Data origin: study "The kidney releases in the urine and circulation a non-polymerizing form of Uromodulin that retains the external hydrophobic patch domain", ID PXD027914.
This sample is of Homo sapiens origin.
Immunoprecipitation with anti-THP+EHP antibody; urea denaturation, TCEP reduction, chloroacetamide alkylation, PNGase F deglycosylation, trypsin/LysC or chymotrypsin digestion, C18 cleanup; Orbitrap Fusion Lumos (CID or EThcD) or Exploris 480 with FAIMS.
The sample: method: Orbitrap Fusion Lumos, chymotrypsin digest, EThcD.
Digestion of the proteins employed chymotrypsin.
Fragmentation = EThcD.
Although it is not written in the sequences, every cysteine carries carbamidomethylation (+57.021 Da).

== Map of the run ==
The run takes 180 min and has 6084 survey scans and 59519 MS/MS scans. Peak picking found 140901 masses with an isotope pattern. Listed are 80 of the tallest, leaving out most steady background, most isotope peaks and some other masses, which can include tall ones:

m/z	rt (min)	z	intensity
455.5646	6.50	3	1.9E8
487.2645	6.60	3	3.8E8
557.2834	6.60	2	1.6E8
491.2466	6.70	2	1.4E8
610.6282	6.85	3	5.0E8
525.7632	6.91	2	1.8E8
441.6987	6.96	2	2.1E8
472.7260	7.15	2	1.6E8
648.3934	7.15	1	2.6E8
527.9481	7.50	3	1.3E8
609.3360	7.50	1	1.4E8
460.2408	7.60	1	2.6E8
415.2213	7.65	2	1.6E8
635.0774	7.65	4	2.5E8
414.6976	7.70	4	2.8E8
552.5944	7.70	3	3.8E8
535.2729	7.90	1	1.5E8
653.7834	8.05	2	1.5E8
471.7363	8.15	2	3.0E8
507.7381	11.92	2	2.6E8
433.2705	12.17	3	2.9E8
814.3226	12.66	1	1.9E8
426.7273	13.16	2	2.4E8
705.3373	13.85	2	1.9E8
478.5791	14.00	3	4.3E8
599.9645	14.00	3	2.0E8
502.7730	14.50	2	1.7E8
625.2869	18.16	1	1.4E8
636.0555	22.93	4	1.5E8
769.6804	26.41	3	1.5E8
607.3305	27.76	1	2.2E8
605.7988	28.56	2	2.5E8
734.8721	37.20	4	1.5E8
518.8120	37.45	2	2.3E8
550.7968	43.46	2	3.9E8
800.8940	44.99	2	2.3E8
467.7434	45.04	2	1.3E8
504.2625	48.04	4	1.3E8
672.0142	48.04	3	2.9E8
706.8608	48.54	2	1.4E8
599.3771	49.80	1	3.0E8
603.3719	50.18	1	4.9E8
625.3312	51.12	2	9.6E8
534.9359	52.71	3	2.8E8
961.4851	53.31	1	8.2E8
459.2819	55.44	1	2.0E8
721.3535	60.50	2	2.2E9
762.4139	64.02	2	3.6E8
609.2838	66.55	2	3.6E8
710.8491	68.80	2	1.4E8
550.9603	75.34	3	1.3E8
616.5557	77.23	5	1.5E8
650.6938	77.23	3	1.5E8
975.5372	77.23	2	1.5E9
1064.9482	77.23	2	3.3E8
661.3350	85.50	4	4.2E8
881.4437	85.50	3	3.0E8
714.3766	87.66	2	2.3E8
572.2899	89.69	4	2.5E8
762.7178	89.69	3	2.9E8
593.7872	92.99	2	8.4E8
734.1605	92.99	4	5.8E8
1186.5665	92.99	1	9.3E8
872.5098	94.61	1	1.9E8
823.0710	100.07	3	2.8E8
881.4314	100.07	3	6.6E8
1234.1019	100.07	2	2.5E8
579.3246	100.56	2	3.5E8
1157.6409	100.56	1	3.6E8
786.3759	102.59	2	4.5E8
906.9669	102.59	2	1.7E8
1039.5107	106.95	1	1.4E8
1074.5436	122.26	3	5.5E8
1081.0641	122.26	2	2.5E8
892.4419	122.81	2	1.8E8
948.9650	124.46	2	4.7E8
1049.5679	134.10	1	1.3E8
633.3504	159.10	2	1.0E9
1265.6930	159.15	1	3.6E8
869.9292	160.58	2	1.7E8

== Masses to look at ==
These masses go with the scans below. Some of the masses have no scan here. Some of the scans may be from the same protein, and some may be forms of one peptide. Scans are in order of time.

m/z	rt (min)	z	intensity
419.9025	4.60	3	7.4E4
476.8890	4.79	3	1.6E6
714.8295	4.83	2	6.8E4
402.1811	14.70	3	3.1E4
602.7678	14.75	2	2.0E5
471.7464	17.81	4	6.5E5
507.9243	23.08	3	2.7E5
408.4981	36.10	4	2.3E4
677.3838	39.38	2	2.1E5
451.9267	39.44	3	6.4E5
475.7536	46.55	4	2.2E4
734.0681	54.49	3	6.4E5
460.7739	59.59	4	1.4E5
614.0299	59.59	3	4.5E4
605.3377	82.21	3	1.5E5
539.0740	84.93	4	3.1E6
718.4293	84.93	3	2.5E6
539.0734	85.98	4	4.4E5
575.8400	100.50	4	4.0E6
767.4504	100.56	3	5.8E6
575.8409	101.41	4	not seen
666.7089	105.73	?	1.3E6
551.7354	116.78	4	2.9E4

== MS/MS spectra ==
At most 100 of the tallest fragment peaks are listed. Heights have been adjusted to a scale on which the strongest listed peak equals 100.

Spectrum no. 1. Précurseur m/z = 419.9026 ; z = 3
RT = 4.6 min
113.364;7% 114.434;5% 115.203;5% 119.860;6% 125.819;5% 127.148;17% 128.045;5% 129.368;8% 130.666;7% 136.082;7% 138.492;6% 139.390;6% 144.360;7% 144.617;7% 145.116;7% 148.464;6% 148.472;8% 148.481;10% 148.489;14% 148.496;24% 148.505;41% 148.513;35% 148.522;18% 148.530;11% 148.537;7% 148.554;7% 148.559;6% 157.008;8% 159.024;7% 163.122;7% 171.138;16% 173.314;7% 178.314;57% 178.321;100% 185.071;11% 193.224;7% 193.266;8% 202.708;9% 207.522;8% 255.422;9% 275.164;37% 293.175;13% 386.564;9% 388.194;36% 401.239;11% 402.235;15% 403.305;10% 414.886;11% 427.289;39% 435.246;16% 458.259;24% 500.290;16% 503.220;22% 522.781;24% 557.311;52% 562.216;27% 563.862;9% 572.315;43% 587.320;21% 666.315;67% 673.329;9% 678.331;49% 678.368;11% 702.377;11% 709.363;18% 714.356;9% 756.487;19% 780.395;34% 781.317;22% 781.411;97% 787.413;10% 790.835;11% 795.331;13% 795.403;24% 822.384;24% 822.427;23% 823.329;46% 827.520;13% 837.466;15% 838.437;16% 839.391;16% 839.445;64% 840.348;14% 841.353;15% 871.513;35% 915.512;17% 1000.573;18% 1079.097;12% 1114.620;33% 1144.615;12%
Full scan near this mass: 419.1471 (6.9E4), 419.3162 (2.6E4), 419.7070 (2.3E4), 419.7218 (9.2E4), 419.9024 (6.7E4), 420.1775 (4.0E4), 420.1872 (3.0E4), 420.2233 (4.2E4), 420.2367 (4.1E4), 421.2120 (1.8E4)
ID: AGNQDKRKEVL
Match probability: 99%
Ions assigned:
388.194,c4
458.259,c8²⁺
500.290,z8²⁺
503.220,c5
522.781,c9²⁺
557.311,z9²⁺
572.315,c10²⁺
756.487,z6
787.413,c7
871.513,z7
915.512,c8
1000.573,z8+H
1114.620,z9+H

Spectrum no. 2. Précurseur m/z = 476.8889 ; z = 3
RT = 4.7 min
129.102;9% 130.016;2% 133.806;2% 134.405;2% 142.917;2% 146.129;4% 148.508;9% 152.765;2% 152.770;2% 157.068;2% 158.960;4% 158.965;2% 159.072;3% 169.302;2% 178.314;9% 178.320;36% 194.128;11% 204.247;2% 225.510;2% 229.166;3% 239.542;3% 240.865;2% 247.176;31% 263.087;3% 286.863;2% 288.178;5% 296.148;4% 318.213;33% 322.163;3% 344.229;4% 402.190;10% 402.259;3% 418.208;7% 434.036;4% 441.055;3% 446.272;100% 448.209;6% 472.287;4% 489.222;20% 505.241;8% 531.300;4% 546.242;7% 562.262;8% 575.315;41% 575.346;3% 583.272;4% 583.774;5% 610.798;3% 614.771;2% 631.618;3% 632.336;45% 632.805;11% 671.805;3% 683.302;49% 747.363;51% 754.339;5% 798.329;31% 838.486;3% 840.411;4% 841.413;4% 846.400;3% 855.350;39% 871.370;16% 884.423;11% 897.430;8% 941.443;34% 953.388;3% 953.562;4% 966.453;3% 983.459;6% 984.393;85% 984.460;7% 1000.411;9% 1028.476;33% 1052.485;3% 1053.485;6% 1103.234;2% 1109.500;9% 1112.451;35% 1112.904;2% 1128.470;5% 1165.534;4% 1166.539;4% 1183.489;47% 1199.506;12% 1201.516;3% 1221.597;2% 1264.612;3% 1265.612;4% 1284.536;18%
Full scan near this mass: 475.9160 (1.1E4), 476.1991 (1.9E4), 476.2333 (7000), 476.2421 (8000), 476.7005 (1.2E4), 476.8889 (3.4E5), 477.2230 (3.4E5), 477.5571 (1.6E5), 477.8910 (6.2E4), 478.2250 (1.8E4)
ID: KTAQEGDHGSHVY
Match probability: 99%
Ions assigned:
146.129,c1
247.176,c2
318.213,c3
402.190,z3
418.208,y3
446.272,c4
489.222,z4
505.241,y4
546.242,z5
562.262,y5
575.315,c5
583.272,c11²⁺
583.774,c11²⁺ M+1
632.336,c6
632.805,c12²⁺
683.302,z6
747.363,c7
798.329,z7
855.350,z8
871.370,y8
884.423,c8
941.443,c9
984.393,z9
1000.411,y9
1028.476,c10
1112.451,z10
1128.470,y10
1165.534,c11
1166.539,c11 M+1
1183.489,z11
1199.506,y11
1264.612,c12
1265.612,c12 M+1
1284.536,z12

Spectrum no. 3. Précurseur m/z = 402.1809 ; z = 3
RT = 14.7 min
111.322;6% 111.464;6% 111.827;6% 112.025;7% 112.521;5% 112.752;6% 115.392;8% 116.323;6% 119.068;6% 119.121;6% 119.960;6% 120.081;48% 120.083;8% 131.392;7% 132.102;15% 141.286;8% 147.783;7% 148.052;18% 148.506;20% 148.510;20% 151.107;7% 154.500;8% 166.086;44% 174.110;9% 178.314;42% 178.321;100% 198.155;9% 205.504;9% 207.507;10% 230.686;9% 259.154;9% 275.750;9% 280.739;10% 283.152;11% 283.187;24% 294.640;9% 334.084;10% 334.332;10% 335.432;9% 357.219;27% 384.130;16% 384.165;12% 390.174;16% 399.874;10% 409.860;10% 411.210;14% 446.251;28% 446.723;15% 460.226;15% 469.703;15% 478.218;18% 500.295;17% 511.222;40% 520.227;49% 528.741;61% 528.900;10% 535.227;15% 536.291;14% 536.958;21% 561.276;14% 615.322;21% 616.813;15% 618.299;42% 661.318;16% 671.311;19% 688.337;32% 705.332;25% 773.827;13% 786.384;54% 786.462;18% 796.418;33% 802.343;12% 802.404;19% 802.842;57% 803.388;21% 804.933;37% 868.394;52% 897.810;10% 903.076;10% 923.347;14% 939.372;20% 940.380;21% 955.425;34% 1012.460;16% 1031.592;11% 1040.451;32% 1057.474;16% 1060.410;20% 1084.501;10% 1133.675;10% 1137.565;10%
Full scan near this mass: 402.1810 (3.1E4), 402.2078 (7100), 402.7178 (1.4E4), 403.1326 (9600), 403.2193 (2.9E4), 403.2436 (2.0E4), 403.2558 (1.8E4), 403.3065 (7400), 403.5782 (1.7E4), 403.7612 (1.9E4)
ID: KHYDGSYSTF
Match probability: 99%
Ions assigned:
120.081,immonium F
166.086,y1
283.187,c2
411.210,b3-H2O
446.251,c3
469.703,b8²⁺
478.218,c8²⁺
511.222,b9-H2O²⁺
520.227,b9²⁺
528.741,c9²⁺
561.276,c4
618.299,c5
705.332,c6
868.394,c7
923.347,z8
939.372,y8
940.380,y8 M+1
955.425,c8
1060.410,z9

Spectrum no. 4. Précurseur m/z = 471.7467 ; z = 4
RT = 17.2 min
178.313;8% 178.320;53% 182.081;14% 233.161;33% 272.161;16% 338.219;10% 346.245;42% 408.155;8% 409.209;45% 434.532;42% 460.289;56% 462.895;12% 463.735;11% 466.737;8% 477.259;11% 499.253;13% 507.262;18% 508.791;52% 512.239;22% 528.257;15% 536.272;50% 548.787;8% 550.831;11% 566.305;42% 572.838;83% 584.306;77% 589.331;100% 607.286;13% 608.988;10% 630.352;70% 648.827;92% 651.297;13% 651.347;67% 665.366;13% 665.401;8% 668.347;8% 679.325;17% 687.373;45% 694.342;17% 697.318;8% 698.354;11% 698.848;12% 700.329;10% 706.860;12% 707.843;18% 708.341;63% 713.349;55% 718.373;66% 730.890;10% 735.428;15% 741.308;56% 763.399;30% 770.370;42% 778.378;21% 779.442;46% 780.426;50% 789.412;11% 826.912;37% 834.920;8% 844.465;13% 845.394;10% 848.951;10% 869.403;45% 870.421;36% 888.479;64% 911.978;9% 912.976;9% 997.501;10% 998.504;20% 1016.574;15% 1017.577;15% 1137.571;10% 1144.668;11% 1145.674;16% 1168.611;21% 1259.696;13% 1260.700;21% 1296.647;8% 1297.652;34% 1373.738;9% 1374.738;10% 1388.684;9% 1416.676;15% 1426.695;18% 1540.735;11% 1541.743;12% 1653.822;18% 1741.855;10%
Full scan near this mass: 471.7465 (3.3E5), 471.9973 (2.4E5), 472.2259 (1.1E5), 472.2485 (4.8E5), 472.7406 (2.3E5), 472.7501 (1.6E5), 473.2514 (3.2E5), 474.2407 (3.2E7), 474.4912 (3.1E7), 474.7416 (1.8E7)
ID: KSLNEEAVKKDNSVHW
Match probability: 99%
Ions assigned:
233.161,c2
346.245,c3
460.289,c4
499.253,z8²⁺
507.262,y8²⁺
508.791,c9²⁺
512.239,z4
528.257,y4
548.787,z9²⁺
566.305,c15³⁺
572.838,c10²⁺
584.306,z10²⁺
589.331,c5
630.352,c11²⁺
648.827,z11²⁺
687.373,c12²⁺
713.349,z12²⁺
718.373,c6
730.890,c13²⁺
741.308,z6
763.399,b14-NH3²⁺
770.370,z13²⁺
778.378,y13²⁺
780.426,c14²⁺
789.412,c7
826.912,z14²⁺
834.920,y14²⁺
848.951,c15²⁺
869.403,z7
870.421,z15²⁺
888.479,c8
997.501,z8
998.504,z8+H
1016.574,c9
1017.577,c9 M+1
1144.668,c10
1145.674,c10 M+1
1168.611,z10+H
1259.696,c11
1296.647,z11
1297.652,z11+H
1373.738,c12
1374.738,c12 M+1
1426.695,z12+H
1540.735,z13+H
1541.743,z13+H M+1
1653.822,z14+H

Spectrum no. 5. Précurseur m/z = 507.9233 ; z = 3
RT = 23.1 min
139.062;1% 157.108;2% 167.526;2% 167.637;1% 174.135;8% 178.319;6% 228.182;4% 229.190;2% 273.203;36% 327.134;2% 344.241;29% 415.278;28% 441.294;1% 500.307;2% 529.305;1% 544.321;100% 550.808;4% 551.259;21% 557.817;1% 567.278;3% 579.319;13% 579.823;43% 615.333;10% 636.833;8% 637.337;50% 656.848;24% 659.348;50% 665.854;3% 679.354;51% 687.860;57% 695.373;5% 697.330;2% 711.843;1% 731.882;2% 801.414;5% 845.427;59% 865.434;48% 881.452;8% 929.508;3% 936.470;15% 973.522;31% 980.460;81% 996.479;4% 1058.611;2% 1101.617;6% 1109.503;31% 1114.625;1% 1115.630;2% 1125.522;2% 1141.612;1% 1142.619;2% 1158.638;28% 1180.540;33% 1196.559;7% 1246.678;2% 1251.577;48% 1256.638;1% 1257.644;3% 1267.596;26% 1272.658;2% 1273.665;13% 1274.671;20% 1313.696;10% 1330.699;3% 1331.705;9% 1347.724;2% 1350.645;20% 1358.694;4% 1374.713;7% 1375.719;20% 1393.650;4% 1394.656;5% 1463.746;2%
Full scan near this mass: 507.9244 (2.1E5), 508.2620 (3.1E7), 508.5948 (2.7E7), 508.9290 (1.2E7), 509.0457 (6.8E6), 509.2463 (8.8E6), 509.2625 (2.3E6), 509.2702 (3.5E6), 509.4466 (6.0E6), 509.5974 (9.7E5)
ID: not identified
Seems to contain ions of: RVAAEDWKKGDTF/3 at m/z 508.26, with y5 567.278, y6 695.373, y7 881.452, y8 996.479, y9 1125.522, b10 1141.612, y10 1196.559, b11 1256.638, y11 1267.596

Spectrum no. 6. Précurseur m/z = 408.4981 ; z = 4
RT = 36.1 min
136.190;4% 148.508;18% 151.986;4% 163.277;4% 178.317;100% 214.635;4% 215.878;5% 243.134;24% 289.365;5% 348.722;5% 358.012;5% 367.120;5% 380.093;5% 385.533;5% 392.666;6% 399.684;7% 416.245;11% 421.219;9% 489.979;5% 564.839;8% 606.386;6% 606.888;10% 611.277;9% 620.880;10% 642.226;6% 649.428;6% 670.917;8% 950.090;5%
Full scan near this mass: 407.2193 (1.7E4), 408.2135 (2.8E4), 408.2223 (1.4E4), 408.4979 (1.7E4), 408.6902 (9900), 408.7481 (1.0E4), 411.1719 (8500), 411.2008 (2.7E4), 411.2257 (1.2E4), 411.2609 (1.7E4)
ID: FQQKPGKAPKLLIY
Match probability: 60%
Ions assigned:
416.245,c7²⁺
421.219,c3
606.386,z11²⁺
620.880,c11²⁺
649.428,y5

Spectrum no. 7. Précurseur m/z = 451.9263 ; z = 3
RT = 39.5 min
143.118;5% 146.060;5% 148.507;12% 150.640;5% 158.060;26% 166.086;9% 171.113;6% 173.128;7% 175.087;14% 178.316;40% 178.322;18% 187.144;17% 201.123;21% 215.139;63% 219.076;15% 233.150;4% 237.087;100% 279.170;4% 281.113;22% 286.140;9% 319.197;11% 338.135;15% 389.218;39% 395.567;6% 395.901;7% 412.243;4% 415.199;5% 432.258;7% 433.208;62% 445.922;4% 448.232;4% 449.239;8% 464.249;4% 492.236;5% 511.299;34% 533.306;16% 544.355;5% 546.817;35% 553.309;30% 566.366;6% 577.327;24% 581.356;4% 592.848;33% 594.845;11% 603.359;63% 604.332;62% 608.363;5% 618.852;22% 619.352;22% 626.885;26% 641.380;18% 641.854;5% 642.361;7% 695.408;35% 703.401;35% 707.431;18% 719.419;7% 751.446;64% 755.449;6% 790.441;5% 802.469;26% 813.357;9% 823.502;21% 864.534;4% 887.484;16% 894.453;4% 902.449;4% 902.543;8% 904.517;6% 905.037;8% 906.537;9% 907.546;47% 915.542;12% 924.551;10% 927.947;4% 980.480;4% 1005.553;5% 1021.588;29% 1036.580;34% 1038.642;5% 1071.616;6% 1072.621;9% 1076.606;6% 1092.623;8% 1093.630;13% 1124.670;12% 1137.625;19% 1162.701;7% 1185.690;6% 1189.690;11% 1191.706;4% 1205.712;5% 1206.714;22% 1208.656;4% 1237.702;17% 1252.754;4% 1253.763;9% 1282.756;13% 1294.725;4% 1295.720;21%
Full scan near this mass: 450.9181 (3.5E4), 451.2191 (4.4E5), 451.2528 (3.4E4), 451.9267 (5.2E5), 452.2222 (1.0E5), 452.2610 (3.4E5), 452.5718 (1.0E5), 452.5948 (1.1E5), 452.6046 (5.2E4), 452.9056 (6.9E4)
ID: TVTHPVVRNALF
Match probability: 99%
Ions assigned:
166.086,y1
173.128,a2
201.123,b2
279.170,y2
319.197,c3
445.922,p-H2O³⁺
448.232,z4
449.239,z4+H
464.249,y4
511.299,c9²⁺
546.817,c10²⁺
553.309,c5
577.327,y10²⁺
594.845,b11²⁺
603.359,c11²⁺
604.332,z5
618.852,z11²⁺
619.352,z11²⁺ M+1
703.401,z6
719.419,y6
751.446,c7
802.469,z7
906.537,c8-H
907.546,c8
915.542,y8
1021.588,c9
1036.580,z9
1092.623,c10
1137.625,z10
1205.712,c11
1237.702,z11+H

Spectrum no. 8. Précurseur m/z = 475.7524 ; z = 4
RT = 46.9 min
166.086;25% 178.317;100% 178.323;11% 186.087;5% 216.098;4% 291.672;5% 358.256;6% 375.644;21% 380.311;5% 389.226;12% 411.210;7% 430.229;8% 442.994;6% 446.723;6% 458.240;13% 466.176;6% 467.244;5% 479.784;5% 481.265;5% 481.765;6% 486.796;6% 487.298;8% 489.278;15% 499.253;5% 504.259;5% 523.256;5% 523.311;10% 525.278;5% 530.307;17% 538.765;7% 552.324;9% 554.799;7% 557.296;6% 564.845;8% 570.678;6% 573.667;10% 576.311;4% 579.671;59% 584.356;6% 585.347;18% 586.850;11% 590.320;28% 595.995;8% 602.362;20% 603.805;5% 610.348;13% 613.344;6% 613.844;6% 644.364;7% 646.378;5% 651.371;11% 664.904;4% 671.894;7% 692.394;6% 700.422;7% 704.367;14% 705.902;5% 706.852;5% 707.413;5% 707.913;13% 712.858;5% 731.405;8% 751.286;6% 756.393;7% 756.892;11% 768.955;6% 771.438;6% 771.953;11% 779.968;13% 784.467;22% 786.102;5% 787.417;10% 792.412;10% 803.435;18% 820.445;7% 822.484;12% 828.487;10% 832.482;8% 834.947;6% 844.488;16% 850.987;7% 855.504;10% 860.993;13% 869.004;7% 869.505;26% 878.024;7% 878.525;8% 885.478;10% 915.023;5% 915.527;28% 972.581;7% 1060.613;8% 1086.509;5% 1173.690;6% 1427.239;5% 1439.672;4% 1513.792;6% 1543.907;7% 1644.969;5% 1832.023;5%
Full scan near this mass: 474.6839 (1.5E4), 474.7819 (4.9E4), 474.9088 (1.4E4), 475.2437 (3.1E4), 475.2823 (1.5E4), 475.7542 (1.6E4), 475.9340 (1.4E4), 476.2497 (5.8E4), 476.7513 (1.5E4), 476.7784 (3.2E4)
ID: unknown

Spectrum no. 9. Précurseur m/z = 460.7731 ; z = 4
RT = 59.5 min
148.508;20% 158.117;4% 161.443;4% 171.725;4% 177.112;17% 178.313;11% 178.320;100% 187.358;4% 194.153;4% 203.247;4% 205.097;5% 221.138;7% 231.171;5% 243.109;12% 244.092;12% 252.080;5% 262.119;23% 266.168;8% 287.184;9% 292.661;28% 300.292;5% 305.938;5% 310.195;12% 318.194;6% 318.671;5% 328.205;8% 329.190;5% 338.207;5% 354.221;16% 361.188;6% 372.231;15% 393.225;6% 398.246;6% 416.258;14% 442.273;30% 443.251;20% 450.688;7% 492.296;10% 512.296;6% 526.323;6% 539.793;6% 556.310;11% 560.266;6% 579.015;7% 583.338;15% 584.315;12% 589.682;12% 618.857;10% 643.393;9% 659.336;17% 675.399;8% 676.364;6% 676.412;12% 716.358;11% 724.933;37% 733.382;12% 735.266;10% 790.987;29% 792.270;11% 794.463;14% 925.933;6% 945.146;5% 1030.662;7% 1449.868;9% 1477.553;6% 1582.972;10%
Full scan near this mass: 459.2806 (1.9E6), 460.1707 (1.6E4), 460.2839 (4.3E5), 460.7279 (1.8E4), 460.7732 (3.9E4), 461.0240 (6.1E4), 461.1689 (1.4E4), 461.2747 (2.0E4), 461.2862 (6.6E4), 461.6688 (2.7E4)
ID: QDVPVRDLKPAIVKVY
Match probability: 99%
Ions assigned:
244.092,b2
338.207,y6-NH3²⁺
393.225,z3
492.296,z4
526.323,c14³⁺
556.310,c5
583.338,c10²⁺
618.857,c11²⁺
643.393,z11²⁺
675.399,c12²⁺
676.412,z6
724.933,c13²⁺
790.987,z14²⁺
1030.662,y9

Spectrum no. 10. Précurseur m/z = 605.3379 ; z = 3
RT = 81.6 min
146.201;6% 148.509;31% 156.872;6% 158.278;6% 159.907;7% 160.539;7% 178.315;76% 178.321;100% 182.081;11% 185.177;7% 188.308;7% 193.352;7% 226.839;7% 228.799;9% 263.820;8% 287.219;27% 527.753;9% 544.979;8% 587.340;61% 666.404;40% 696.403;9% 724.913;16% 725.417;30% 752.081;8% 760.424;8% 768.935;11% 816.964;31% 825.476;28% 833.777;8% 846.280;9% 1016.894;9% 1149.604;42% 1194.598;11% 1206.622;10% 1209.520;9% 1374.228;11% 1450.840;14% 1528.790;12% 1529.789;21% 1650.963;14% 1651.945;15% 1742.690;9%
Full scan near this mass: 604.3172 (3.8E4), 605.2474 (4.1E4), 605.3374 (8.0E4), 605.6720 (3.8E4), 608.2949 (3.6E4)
ID: IRQPPGKGLEWIGSIY
Match probability: 90%
Ions assigned:
182.081,y1
287.219,c2
666.404,c6
725.417,c13²⁺
760.424,b14²⁺
768.935,c14²⁺
816.964,b15²⁺
825.476,c15²⁺
1149.604,z10
1206.622,z11
1528.790,z14
1529.789,z14+H

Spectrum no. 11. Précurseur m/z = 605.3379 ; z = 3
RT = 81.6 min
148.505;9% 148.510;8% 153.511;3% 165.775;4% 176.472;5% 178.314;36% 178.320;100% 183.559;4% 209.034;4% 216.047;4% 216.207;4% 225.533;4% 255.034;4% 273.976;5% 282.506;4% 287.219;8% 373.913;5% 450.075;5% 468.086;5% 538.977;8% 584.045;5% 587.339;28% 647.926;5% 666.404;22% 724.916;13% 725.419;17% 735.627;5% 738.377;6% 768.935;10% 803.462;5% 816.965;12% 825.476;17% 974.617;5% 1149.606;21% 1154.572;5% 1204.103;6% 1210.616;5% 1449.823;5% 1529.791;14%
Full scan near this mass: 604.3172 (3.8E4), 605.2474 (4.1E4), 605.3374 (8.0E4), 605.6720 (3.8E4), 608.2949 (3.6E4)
The same precursor as scan 10 and at about the same time. The peaks in common include that scan's b15²⁺, c2, c6, c13²⁺, c14²⁺, c15²⁺ and z10.
ID: IRQPPGKGLEWIGSIY
Match probability: 90%
Ions assigned:
287.219,c2
666.404,c6
725.419,c13²⁺
738.377,y6
768.935,c14²⁺
816.965,b15²⁺
825.476,c15²⁺
1149.606,z10
1449.823,c13
1529.791,z14+H

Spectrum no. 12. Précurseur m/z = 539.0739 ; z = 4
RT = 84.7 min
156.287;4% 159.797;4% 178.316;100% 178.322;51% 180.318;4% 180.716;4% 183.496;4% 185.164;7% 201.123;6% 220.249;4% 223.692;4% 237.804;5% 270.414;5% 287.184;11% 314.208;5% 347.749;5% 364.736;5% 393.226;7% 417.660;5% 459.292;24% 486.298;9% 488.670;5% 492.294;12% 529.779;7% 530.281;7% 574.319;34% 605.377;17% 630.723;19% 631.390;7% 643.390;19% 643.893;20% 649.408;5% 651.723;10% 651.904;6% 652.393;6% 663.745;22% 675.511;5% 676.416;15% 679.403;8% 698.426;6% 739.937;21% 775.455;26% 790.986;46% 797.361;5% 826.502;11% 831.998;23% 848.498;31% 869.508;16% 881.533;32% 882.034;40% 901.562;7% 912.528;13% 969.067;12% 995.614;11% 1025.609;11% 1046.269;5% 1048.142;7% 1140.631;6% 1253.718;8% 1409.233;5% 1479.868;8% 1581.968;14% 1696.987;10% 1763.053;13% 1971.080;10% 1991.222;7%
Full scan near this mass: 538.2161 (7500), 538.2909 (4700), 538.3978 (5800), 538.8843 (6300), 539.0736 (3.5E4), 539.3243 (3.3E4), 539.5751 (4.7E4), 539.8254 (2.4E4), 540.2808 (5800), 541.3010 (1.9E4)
Against scan 9, the neutral mass is about 313.20 Da heavier. Recurring here: that scan's z3, z4, z6, z11²⁺ and z14²⁺. Shifted by that mass, divided by the ion's charge: scan 9's c5 to 869.508 (c8 here), c10²⁺ to 739.937 (c13²⁺ here), c11²⁺ to 775.455 (c14²⁺ here), c12²⁺ to 831.998 (c15²⁺ here), c13²⁺ to 881.533 (c16²⁺ here).
ID: TVLQDVPVRDLKPAIVKVY
Match probability: 99%
Ions assigned:
201.123,b2
314.208,b3
393.226,z3
459.292,c4
492.294,z4
574.319,c5
605.377,z5
630.723,c17³⁺
643.390,z11²⁺
643.893,z11²⁺ M+1
651.723,y17³⁺
663.745,c18³⁺
676.416,z6
679.403,z18³⁺
739.937,c13²⁺
775.455,c14²⁺
790.986,z14²⁺
831.998,c15²⁺
848.498,z15²⁺
869.508,c8
881.533,c16²⁺
882.034,c16²⁺ M+1
901.562,z8
912.528,z16²⁺
969.067,z17²⁺
1025.609,c9
1140.631,c10
1253.718,c11
1581.968,z14+H
1696.987,z15+H

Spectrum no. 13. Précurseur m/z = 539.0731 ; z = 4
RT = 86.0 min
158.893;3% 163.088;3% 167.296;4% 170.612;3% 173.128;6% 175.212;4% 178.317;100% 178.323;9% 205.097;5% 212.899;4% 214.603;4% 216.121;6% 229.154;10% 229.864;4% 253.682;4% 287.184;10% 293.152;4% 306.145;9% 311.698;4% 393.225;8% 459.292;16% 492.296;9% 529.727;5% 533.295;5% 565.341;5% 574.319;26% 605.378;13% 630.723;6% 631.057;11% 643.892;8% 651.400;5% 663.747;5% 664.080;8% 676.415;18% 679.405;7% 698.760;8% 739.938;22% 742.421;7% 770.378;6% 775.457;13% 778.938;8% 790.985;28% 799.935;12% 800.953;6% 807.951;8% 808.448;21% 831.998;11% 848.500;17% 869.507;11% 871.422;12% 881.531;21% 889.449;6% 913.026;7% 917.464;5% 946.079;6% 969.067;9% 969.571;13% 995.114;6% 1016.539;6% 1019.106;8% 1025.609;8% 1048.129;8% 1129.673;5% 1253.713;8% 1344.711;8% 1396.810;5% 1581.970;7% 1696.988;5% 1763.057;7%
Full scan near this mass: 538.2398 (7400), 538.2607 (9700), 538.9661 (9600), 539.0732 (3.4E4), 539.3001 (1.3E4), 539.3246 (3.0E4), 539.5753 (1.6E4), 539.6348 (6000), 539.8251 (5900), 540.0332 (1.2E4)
Same precursor as scan 12. The peaks in common include scan 12's z3, z4, z5, z6, z14²⁺, z15²⁺, z17²⁺ and z18³⁺.
ID: TVLQDVPVRDLKPAIVKVY
Match probability: 99%
Ions assigned:
173.128,a2
393.225,z3
459.292,c4
492.296,z4
565.341,z10²⁺
574.319,c5
605.378,z5
630.723,c17³⁺
631.057,c17³⁺ M+1
651.400,y11²⁺
663.747,c18³⁺
664.080,c18³⁺ M+1
676.415,z6
679.405,z18³⁺
739.938,c13²⁺
775.457,c14²⁺
790.985,z14²⁺
831.998,c15²⁺
848.500,z15²⁺
869.507,c8
881.531,c16²⁺
969.067,z17²⁺
969.571,z17²⁺ M+1
995.114,c18²⁺
1025.609,c9
1129.673,z10
1253.713,c11
1581.970,z14+H
1696.988,z15+H

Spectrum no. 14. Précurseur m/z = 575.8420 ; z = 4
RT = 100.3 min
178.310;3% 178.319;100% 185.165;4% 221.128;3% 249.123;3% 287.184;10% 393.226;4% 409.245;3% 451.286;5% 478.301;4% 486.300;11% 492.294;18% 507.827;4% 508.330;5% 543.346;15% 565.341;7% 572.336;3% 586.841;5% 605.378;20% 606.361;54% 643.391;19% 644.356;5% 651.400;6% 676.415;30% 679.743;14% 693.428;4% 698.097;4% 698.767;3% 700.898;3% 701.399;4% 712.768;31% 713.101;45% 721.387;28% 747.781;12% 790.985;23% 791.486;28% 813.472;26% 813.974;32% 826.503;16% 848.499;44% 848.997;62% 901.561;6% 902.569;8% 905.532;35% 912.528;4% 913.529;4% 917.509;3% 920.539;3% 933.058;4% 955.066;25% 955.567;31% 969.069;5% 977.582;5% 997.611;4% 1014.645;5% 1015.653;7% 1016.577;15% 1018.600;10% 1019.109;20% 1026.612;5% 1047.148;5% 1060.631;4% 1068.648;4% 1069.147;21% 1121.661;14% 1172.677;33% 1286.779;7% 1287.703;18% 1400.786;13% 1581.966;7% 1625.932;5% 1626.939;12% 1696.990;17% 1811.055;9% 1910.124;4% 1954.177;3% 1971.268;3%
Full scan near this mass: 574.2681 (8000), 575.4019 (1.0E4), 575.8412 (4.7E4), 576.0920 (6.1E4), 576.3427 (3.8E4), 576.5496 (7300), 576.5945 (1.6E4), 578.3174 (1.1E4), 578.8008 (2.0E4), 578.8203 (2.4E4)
Compared with scan 12, the neutral mass is about 147.07 Da heavier. The peaks in common include that scan's z5, z6, z8, z11²⁺, z14²⁺, z15²⁺, z16²⁺ and z17²⁺. Shifted by that mass: scan 12's c4 to 606.361 (c5 here), c5 to 721.387 (c6 here), c8 to 1016.577 (c9 here), c9 to 1172.677 (c10 here), c10 to 1287.703 (c11 here).
ID: FTVLQDVPVRDLKPAIVKVY
Match probability: 99%
Ions assigned:
221.128,a2
249.123,b2
393.226,z3
409.245,y3
451.286,z8²⁺
478.301,c4
492.294,z4
507.827,z9²⁺
508.330,z9²⁺ M+1
565.341,z10²⁺
586.841,c10²⁺
605.378,z5
606.361,c5
643.391,z11²⁺
644.356,c11²⁺
651.400,y11²⁺
676.415,z6
679.743,c18³⁺
700.898,c12²⁺
701.399,c12²⁺ M+1
712.768,c19³⁺
713.101,c19³⁺ M+1
721.387,c6
790.985,z14²⁺
791.486,z14²⁺ M+1
813.472,c14²⁺
813.974,c14²⁺ M+1
848.499,z15²⁺
848.997,c15²⁺
901.561,z8
902.569,z8+H
905.532,c16²⁺
912.528,z16²⁺
917.509,c8
920.539,y16²⁺
955.066,c17²⁺
955.567,c17²⁺ M+1
969.069,z17²⁺
1014.645,z9
1015.653,z9+H
1016.577,c9
1018.600,z18²⁺
1019.109,c18²⁺
1026.612,y18²⁺
1068.648,c19²⁺
1172.677,c10
1286.779,z11+H
1287.703,c11
1400.786,c12
1581.966,z14+H
1625.932,c14
1696.990,z15+H

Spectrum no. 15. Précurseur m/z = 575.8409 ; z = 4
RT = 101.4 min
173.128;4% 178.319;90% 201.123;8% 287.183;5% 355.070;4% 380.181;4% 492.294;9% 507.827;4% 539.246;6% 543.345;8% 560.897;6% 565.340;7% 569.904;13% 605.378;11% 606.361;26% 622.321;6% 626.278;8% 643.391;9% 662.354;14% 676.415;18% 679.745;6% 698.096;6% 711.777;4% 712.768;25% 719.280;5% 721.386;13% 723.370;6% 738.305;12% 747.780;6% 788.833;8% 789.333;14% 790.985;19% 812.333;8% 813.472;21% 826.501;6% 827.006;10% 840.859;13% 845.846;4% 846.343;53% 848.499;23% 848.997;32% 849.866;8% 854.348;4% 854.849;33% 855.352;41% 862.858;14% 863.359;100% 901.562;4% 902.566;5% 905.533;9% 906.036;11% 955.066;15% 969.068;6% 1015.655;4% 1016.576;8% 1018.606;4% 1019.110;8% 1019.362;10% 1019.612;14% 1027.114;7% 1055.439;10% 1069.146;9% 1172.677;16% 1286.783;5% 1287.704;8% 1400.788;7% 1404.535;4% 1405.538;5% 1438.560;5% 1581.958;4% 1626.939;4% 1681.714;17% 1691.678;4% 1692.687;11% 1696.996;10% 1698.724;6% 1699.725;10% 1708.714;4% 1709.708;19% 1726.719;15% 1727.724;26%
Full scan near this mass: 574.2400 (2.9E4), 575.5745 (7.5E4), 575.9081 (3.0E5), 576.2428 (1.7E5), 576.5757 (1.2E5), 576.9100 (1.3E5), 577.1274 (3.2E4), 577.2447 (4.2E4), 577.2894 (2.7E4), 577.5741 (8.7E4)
The same precursor as scan 14. The peaks in common include that scan's z8, z9²⁺, z10²⁺, z11²⁺, z14²⁺, z15²⁺, z17²⁺ and z18²⁺.
ID: FTVLQDVPVRDLKPAIVKVY
Match probability: 99%
Ions assigned:
492.294,z4
507.827,z9²⁺
565.340,z10²⁺
605.378,z5
606.361,c5
643.391,z11²⁺
676.415,z6
679.745,c18³⁺
712.768,c19³⁺
721.386,c6
790.985,z14²⁺
813.472,c14²⁺
848.499,z15²⁺
848.997,c15²⁺
901.562,z8
902.566,z8+H
905.533,c16²⁺
906.036,c16²⁺ M+1
955.066,c17²⁺
969.068,z17²⁺
1015.655,z9+H
1016.576,c9
1018.606,z18²⁺
1019.110,c18²⁺
1019.612,c18²⁺ M+1
1172.677,c10
1286.783,z11+H
1287.704,c11
1400.788,c12
1696.996,z15+H

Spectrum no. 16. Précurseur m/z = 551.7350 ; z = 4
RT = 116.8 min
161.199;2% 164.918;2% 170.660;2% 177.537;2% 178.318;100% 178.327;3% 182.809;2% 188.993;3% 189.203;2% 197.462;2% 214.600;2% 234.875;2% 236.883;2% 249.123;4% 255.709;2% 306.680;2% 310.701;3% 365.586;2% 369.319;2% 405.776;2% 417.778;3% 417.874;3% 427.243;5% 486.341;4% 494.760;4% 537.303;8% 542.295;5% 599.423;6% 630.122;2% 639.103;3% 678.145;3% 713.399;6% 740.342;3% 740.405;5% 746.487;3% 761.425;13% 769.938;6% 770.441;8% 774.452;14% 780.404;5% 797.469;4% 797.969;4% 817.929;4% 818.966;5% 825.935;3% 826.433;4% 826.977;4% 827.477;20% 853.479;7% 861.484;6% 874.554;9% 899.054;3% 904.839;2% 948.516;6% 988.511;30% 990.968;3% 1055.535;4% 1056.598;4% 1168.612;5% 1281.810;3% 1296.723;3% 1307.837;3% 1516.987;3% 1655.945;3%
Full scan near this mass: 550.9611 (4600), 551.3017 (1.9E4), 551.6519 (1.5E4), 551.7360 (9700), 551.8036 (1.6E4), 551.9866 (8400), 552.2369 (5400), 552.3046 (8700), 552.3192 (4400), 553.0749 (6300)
ID: none found

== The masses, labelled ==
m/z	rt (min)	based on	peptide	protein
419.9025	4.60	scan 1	AGNQDKRKEVL	A2M
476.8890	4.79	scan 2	KTAQEGDHGSHVY	A2M
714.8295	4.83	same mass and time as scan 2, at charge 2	KTAQEGDHGSHVY	A2M
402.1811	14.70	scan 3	KHYDGSYSTF	A2M
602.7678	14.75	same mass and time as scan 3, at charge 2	KHYDGSYSTF	A2M
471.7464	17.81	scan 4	KSLNEEAVKKDNSVHW	A2M
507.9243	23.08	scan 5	unassigned	-
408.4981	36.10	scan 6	FQQKPGKAPKLLIY (uncertain)	-
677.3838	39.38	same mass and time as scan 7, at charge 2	TVTHPVVRNALF	A2M
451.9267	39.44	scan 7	TVTHPVVRNALF	A2M
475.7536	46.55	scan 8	unassigned	-
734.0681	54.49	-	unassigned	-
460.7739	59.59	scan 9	QDVPVRDLKPAIVKVY	A2M
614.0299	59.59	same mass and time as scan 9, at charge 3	QDVPVRDLKPAIVKVY	A2M
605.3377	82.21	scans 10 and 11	IRQPPGKGLEWIGSIY	IGHV4-39 (or a close relative)
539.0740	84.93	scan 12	TVLQDVPVRDLKPAIVKVY	A2M
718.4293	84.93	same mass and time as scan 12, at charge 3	TVLQDVPVRDLKPAIVKVY	A2M
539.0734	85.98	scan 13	TVLQDVPVRDLKPAIVKVY	A2M
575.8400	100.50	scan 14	FTVLQDVPVRDLKPAIVKVY	A2M
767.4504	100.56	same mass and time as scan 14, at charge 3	FTVLQDVPVRDLKPAIVKVY	A2M
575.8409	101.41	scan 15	FTVLQDVPVRDLKPAIVKVY	A2M
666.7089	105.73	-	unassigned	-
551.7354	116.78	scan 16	unassigned	-

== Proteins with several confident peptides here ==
- Scans 1, 2, 3, 4, 7, 9, 12, 13, 14 and 15: 8 peptides of Alpha-2-macroglobulin (A2M, P01023). These scans cover residues 1019-1028, 1115-1126, 1133-1145, 1157-1183 and 1431-1450 of its 1474 residues.